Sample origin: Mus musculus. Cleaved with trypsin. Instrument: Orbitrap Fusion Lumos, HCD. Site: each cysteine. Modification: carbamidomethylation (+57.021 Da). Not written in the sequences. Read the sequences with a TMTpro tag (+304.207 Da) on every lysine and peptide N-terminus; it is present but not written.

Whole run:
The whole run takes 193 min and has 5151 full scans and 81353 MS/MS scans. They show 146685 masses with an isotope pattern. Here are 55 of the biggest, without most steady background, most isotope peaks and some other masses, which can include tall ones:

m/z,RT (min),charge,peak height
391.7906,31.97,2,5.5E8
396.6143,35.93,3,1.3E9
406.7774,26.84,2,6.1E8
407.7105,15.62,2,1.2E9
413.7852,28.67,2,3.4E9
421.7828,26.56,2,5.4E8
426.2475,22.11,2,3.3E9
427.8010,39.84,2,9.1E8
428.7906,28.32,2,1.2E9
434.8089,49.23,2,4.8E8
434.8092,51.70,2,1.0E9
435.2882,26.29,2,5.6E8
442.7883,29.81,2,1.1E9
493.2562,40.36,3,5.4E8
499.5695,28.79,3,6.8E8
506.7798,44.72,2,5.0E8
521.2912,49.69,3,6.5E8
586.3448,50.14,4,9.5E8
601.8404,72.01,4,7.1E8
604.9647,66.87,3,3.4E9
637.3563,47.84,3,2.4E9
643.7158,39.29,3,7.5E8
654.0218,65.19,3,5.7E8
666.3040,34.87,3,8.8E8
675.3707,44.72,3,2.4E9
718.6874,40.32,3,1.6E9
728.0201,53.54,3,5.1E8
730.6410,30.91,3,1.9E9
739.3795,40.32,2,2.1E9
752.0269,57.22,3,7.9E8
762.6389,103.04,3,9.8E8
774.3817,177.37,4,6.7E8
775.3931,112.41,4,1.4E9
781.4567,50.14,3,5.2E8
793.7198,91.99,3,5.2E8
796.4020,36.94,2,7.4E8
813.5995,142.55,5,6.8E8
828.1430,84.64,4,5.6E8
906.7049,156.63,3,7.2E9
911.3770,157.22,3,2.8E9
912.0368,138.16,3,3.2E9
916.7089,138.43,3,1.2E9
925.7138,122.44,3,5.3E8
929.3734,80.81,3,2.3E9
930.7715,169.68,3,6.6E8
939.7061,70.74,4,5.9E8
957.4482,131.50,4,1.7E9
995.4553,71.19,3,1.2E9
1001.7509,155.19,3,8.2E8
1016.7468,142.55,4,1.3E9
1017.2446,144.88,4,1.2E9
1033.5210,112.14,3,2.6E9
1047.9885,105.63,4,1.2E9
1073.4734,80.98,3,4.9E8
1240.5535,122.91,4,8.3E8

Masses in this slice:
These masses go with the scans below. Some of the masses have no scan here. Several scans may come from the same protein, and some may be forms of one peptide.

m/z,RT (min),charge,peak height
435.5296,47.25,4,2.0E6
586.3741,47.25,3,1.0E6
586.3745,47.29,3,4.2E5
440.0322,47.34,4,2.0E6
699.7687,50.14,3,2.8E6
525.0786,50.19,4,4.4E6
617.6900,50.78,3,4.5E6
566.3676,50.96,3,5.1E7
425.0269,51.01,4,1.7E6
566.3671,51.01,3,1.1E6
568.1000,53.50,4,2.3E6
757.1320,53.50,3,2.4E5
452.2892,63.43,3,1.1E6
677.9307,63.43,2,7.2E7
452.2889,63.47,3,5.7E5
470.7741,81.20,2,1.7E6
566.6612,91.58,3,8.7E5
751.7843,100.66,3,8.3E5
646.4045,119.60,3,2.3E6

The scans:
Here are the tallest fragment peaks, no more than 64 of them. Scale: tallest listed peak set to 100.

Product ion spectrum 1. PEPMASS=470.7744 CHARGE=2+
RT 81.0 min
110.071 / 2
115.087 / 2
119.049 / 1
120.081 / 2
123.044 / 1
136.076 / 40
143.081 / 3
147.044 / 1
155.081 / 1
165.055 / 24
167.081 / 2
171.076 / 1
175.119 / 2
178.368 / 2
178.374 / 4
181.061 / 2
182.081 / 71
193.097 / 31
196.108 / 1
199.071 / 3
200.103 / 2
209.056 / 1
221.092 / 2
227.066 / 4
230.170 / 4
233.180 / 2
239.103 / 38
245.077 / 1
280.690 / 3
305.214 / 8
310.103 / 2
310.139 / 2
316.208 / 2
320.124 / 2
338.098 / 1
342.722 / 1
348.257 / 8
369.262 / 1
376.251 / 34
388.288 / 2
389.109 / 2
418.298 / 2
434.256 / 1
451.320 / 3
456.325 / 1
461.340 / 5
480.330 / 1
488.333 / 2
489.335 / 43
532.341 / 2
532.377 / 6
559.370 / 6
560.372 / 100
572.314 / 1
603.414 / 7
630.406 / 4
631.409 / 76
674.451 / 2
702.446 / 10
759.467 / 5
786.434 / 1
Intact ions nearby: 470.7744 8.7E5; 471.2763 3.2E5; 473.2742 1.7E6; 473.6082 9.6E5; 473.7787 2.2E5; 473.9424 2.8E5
Assignments:
- 115.09: AA-CO internal
- 136.08: immonium Y
- 143.08: AA internal
- 182.08: y1
- 200.10: AAG internal
- 221.09: y2-H2O
- 239.10: y2
- 305.21: whole tag
- 310.14: y3
- 348.26: a1
- 376.25: b1
- 461.34: a2
- 489.34: b2
- 532.38: a3
- 560.37: b3
- 603.41: a4
- 631.41: b4
- 674.45: a5
- 702.45: b5
- 759.47: b6
Shortlist:
* ALAAAGY	0.99
Protein: Histone H1.3 (H1-3, P43277) (or a close relative)

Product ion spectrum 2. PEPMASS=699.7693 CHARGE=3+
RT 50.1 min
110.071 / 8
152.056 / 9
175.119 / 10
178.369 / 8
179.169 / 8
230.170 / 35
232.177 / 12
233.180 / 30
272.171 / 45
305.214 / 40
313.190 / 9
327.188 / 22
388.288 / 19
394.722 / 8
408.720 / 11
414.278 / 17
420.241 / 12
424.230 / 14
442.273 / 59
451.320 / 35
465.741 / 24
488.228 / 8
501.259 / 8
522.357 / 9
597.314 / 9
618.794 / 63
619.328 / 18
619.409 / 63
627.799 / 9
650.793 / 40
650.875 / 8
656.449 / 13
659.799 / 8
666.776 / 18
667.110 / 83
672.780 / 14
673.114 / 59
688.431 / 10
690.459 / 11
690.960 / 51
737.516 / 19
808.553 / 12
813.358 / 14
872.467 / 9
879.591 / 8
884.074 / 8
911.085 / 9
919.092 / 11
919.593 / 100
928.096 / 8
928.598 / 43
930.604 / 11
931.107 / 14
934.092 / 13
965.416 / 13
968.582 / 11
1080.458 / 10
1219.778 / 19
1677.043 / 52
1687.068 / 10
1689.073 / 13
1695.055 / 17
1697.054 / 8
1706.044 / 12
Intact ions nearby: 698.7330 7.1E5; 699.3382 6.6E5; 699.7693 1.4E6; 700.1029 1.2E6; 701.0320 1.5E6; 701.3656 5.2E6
Assignments:
- 305.21: whole tag
- 451.32: y1
- 522.36: y2
- 619.41: y3
- 656.45: b4^2
- 667.11: precursor-H3PO4^3
- 688.43: y4-H3PO4
- 690.96: b5-H3PO4^2
- 737.52: b1
- 808.55: b2
- 879.59: b3
Shortlist:
* KAAKS(ph)PAK	0.95
Protein: Histone H1.3 (H1-3, P43277) (or a close relative)

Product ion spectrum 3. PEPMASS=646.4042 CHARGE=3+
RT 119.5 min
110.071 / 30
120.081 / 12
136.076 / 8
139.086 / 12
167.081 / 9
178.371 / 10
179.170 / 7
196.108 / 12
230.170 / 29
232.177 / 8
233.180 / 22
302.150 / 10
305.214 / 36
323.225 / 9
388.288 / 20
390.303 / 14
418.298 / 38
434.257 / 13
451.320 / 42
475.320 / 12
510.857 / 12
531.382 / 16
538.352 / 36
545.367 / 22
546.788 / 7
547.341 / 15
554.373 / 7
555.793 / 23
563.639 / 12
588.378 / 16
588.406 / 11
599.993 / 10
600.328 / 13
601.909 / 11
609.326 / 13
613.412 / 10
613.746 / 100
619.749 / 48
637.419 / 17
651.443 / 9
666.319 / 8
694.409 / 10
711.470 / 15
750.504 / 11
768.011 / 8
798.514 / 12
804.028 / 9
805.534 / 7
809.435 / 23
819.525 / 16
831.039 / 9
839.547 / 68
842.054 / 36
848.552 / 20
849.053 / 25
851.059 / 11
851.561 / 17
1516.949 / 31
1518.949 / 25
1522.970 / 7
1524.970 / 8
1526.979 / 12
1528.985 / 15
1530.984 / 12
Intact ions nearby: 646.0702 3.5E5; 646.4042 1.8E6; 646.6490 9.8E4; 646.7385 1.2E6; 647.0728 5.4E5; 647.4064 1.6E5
Assignments:
- 305.21: whole tag
- 390.30: a1
- 418.30: b1
- 451.32: y1
- 475.32: b2
- 510.86: b4^2
- 538.35: y2
- 545.37: b5-H3PO4^2
- 588.41: b3
- 601.91: b6-H3PO4^2
- 613.75: precursor-H3PO4^3
- 637.42: y3
- 651.44: b7-H3PO4^2
- 711.47: y8-H3PO4^2
- 750.50: y4
- 819.53: y5-H3PO4
Shortlist:
* LGLKS(ph)LVSK	0.99
Protein: Histone H1.3 (H1-3, P43277) (or a close relative)

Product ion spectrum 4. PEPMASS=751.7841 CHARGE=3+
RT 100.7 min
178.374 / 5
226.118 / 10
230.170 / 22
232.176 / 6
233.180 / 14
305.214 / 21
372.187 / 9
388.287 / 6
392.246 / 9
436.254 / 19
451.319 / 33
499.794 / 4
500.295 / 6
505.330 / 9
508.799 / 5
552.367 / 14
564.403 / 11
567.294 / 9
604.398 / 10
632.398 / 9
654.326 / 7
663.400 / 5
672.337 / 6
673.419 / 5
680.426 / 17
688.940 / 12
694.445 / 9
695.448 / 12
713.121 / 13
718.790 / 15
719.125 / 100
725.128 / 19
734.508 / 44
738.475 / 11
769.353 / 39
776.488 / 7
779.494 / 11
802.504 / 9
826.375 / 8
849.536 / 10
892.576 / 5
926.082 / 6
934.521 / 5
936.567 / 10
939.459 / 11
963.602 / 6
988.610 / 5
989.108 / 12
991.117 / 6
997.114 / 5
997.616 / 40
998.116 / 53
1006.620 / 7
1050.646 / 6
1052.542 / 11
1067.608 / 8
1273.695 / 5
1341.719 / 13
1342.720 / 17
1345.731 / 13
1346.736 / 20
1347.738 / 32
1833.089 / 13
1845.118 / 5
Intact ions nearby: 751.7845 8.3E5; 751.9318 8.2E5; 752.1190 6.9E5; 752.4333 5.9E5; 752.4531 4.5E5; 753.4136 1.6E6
Assignments:
- 305.21: whole tag
- 392.25: b1
- 451.32: y1
- 505.33: b2
- 552.37: y2
- 604.40: b3
- 632.40: b7-H3PO4^2
- 663.40: y3-NH3
- 673.42: b4-H3PO4
- 680.43: y3
- 688.94: b8-H3PO4^2
- 719.13: precursor-H3PO4^3
- 738.48: b9-H3PO4^2
- 776.49: y9-H3PO4^2
- 779.49: y4
- 802.50: b10-H3PO4^2
- 892.58: y5
- 1050.65: y7
Shortlist:
* SLVS(ph)KGTLVQTK	0.98
Protein: Histone H1.3 (H1-3, P43277) (or a close relative)

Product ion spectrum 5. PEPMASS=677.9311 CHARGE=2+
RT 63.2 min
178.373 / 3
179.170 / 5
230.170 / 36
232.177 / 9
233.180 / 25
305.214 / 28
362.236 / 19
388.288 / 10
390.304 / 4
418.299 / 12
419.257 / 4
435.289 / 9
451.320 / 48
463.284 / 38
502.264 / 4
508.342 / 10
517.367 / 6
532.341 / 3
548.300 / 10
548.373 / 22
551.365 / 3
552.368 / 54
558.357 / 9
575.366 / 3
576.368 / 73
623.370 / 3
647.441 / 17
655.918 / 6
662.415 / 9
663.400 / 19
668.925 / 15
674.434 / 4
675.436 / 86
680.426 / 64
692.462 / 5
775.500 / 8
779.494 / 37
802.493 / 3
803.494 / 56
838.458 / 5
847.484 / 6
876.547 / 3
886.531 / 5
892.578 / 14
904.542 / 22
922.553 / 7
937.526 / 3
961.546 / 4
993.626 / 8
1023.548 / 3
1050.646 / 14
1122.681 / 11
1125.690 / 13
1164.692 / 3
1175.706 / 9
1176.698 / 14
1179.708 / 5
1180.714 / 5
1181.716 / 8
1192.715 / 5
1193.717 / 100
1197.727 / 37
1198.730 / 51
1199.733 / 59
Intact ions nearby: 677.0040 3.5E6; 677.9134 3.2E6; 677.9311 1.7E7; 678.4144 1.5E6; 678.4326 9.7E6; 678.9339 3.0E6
Against scan 4, the neutral mass is about 898.48 Da lighter. Recurring here: that scan's y1, y2, y3, y4 and y5.
Assignments:
- 305.21: whole tag
- 362.24: b1
- 435.29: a2
- 451.32: y1
- 463.28: b2
- 548.37: a3
- 552.37: y2
- 558.36: b3-H2O
- 576.37: b3
- 647.44: a4
- 662.42: y3-H2O
- 663.40: y3-NH3
- 668.93: precursor-H2O^2
- 675.44: b4
- 680.43: y3
- 775.50: a5
- 779.49: y4
- 803.49: b5
- 876.55: a6
- 886.53: b6-H2O
- 892.58: y5
- 904.54: b6
- 993.63: y6
Shortlist:
* GTLVQTK	0.99
Protein: Histone H1.3 (H1-3, P43277) (or a close relative)
Further peaks fit a co-eluting peptide: LVSQDGK (2+, m/z 677.91): y2 508.34, b2 517.37, y3 623.37, y5 838.46, b5 847.48, y6 937.53

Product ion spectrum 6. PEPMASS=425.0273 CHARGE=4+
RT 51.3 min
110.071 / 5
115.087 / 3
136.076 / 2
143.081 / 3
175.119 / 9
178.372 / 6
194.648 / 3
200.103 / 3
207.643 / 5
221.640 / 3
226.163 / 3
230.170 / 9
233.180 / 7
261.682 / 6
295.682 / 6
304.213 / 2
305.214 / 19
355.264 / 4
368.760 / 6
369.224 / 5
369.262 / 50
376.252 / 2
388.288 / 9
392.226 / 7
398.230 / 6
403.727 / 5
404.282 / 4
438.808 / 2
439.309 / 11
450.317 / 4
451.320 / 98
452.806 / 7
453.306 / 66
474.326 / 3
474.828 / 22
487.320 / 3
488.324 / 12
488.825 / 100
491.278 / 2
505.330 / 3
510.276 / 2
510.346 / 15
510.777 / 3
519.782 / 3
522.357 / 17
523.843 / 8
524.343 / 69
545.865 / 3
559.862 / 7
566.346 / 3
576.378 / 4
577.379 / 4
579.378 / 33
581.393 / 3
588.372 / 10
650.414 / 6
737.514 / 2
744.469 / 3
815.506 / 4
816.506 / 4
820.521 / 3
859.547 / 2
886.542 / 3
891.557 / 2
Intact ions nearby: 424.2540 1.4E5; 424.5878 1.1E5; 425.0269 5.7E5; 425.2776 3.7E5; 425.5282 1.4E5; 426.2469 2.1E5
Assignments:
- 115.09: AA-CO internal
- 143.08: AA internal
- 200.10: AAG internal
- 226.16: y1^2
- 261.68: y2^2
- 305.21: whole tag
- 369.26: b1^2
- 451.32: y1
- 453.31: b3^2
- 488.83: b4^2
- 505.33: y2-NH3
- 522.36: y2
- 524.34: b5^2
- 559.86: b6^2
- 579.38: y3
- 588.37: b7^2
- 650.41: y4
- 737.51: b1
Shortlist:
* KPAAAAGAK	0.99
Protein: Histone H1.3 (H1-3, P43277) (or a close relative)

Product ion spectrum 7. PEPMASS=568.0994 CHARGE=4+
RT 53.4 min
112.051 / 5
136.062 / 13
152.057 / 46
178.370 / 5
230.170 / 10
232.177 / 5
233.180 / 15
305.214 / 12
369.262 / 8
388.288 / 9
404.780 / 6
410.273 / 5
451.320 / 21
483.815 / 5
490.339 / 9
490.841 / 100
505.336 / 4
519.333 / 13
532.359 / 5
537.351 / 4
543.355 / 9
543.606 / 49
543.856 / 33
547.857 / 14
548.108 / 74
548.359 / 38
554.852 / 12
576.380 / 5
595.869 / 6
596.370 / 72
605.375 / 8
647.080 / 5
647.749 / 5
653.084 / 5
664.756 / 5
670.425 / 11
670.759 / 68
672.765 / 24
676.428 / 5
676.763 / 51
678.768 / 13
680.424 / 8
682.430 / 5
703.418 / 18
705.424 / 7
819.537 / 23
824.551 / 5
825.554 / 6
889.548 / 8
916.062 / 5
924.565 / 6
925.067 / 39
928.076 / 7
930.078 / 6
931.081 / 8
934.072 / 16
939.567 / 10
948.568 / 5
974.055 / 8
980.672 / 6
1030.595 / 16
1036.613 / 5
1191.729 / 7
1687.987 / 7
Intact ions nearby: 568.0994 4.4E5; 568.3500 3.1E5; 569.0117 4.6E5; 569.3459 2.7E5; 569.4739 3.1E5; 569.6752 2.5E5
Assignments:
- 305.21: whole tag
- 369.26: b1^2
- 404.78: b2^2
- 451.32: y1
- 483.82: b4^2
- 490.84: y3^2
- 519.33: b5^2
- 532.36: y4-H3PO4^2
- 543.61: precursor-H3PO4^4
- 543.86: precursor-H3PO4^4 13C
- 554.85: b6^2
- 596.37: b7-H3PO4^2
- 682.43: y8-H3PO4^2
- 980.67: y3
- 1191.73: b7-H3PO4
Shortlist:
* KATGAAT(ph)PKK	0.99
Protein: Histone H1.3 (H1-3, P43277) (or a close relative)

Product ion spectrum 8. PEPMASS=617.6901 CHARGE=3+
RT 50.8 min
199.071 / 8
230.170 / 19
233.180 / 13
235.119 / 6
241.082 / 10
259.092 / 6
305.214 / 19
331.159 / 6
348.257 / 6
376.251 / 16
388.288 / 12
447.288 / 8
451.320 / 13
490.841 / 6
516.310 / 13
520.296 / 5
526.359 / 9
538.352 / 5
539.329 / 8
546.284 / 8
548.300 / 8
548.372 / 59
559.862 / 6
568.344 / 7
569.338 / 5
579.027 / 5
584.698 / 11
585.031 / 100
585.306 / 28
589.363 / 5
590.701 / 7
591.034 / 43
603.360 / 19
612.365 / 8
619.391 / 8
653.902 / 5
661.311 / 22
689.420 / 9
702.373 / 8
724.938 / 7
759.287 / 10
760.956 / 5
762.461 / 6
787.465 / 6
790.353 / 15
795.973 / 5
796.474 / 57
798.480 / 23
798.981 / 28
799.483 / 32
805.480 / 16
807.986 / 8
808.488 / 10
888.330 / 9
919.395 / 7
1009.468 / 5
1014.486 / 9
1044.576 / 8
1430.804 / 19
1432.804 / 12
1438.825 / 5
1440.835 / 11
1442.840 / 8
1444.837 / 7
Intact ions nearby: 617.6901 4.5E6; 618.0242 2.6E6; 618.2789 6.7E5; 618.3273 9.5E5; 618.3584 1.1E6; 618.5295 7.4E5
Assignments:
- 305.21: whole tag
- 348.26: a1
- 376.25: b1
- 447.29: b2
- 451.32: y1
- 490.84: y3^2
- 516.31: b3-H3PO4
- 526.36: y4^2
- 548.37: y2
- 585.03: precursor-H3PO4^3
- 603.36: b7-H3PO4^2
- 619.39: y6^2
- 653.90: y7-H3PO4^2
- 689.42: y8-H3PO4^2
- 702.37: b5-H3PO4
Shortlist:
* AAS(ph)GEAKPK	0.99
Protein: Histone H1.3 (H1-3, P43277) (or a close relative)

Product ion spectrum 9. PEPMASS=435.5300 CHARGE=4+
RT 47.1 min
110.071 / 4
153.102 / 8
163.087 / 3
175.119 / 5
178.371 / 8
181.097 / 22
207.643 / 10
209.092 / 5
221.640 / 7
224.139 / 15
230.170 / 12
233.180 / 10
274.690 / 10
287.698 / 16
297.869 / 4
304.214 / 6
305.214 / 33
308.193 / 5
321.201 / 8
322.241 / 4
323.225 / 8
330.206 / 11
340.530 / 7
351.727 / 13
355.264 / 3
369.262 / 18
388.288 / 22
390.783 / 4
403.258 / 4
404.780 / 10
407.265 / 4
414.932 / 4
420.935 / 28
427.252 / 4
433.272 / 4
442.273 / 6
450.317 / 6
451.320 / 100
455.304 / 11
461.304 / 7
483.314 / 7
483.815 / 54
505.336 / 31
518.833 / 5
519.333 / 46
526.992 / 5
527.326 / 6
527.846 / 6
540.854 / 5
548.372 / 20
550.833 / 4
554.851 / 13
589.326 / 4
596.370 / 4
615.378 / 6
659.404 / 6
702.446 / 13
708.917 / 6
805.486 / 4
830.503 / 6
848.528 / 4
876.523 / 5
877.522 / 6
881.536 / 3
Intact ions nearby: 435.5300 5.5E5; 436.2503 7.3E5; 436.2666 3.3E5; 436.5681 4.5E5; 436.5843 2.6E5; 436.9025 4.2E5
Against scan 7, this peptide measures about 530.28 Da lighter. Recurring here: scan 7's b1^2, b2^2, b4^2, b5^2, b6^2 and y1.
Assignments:
- 153.10: T(-h2o)P-CO internal
- 163.09: T(-h2o)P-H2O internal
- 181.10: T(-h2o)P internal
- 274.69: y2^2
- 305.21: whole tag
- 351.73: y4^2
- 369.26: b1^2
- 404.78: b2^2
- 451.32: y1
- 455.30: b3^2
- 483.82: b4^2
- 519.33: b5^2
- 548.37: y2
- 554.85: b6^2
- 596.37: b7^2
- 702.45: y4
- 830.50: y6
Shortlist:
* KATGAAT(-h2o)PK	0.90
Protein: Histone H1.3 (H1-3, P43277) (or a close relative)

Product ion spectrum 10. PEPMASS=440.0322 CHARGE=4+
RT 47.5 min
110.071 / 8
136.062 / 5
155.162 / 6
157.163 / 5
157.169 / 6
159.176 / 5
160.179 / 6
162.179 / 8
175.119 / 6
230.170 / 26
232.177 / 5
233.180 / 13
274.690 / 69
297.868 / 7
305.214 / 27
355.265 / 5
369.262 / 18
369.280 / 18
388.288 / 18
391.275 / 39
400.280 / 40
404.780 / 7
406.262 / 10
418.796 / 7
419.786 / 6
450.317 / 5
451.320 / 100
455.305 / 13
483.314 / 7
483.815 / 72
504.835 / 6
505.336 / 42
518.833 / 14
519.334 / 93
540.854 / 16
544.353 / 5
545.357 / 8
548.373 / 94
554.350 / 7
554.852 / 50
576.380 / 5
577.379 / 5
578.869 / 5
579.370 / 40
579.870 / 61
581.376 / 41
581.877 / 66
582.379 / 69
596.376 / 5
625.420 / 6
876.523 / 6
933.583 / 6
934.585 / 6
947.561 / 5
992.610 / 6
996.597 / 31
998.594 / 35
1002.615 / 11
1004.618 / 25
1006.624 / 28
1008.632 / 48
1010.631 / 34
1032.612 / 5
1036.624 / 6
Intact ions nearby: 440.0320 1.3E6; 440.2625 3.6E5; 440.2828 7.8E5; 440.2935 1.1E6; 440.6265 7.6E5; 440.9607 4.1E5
Relative to scan 9, this peptide measures about 18.01 Da heavier. The peaks in common include that scan's b2^2, b3^2, b4^2, b5^2, b6^2, y1, y2 and y2^2.
Assignments:
- 274.69: y2^2
- 305.21: whole tag
- 369.26: b1^2
- 404.78: b2^2
- 451.32: y1
- 455.31: b3^2
- 483.82: b4^2
- 519.33: b5^2
- 548.37: y2
- 554.85: b6^2
- 596.38: b7-H2O^2
Shortlist:
* KATGAATPK	0.99
Protein: Histone H1.3 (H1-3, P43277) (or a close relative)

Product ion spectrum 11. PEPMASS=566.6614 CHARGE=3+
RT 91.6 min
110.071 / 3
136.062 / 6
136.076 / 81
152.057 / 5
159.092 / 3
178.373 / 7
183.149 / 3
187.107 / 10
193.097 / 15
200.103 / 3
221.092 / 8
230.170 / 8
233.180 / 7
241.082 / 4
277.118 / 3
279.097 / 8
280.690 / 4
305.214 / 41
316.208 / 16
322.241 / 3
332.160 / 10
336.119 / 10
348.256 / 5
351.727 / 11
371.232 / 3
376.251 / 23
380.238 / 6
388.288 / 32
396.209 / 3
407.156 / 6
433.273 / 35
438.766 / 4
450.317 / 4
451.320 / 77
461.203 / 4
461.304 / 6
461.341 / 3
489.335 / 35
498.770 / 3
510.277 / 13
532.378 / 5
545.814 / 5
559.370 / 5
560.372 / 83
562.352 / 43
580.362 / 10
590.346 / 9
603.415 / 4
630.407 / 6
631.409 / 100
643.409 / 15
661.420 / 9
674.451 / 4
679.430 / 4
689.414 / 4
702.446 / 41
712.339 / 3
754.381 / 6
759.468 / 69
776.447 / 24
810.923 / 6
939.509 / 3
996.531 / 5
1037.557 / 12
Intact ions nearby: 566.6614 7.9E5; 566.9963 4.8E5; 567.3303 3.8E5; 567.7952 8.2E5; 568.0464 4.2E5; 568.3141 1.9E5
Compared with scan 1, this peptide measures about 757.43 Da heavier. Recurring here: scan 1's b1, b2, b3, b4, b5 and b6. Shifted by that mass: that scan's y1 to 939.51 (y5 here), y2 to 996.53 (y6 here).
Assignments:
- 136.08: immonium Y
- 193.10: GY-CO internal
- 200.10: AAG internal
- 221.09: GY internal
- 279.10: YD internal
- 305.21: whole tag
- 336.12: GYD internal
- 348.26: a1
- 376.25: b1
- 407.16: AGYD internal
- 451.32: y1
- 461.34: a2
- 489.34: b2
- 498.77: y6^2
- 532.38: a3
- 560.37: b3
- 562.35: y2
- 603.42: a4
- 631.41: b4
- 643.41: y3-H2O
- 661.42: y3
- 674.45: a5
- 702.45: b5
- 759.47: b6
- 776.45: y4
- 939.51: y5
- 996.53: y6
- 1037.56: b8
Shortlist:
* ALAAAGYDVE(-h2o)K	0.70
* ALAAAGYD(-h2o)VEK	0.20
Protein: Histone H1.3 (H1-3, P43277) (or a close relative)

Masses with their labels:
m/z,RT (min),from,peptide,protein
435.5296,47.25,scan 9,KATGAAT(-h2o)PK,H1-3 (or a close relative)
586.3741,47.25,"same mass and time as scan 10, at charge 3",KATGAATPK,H1-3 (or a close relative)
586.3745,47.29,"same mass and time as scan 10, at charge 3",KATGAATPK,H1-3 (or a close relative)
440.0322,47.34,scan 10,KATGAATPK,H1-3 (or a close relative)
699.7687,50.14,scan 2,KAAKS(ph)PAK,H1-3 (or a close relative)
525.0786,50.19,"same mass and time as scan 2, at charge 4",KAAKS(ph)PAK,H1-3 (or a close relative)
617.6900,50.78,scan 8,AAS(ph)GEAKPK,H1-3 (or a close relative)
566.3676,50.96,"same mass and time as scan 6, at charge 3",KPAAAAGAK,H1-3 (or a close relative)
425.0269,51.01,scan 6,KPAAAAGAK,H1-3 (or a close relative)
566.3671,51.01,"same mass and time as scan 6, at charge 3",KPAAAAGAK,H1-3 (or a close relative)
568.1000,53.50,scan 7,KATGAAT(ph)PKK,H1-3 (or a close relative)
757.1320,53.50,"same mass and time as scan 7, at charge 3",KATGAAT(ph)PKK,H1-3 (or a close relative)
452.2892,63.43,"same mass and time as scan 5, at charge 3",GTLVQTK,H1-3 (or a close relative)
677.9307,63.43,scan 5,GTLVQTK,H1-3 (or a close relative)
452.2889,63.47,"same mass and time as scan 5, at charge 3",GTLVQTK,H1-3 (or a close relative)
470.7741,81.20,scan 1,ALAAAGY,H1-3 (or a close relative)
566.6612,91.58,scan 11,ALAAAGYDVE(-h2o)K (site uncertain),H1-3 (or a close relative)
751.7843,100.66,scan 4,SLVS(ph)KGTLVQTK,H1-3 (or a close relative)
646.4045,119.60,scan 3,LGLKS(ph)LVSK,H1-3 (or a close relative)

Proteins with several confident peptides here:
- Scans 1, 2, 3, 4, 5, 6, 7, 8, 9, 10 and 11: 10 peptides of Histone H1.3 (H1-3, P43277). These scans cover residues 66-76, 83-98, 112-120, 141-150, 161-169 and 185-192 of its 221 residues. Each could also come from a close relative.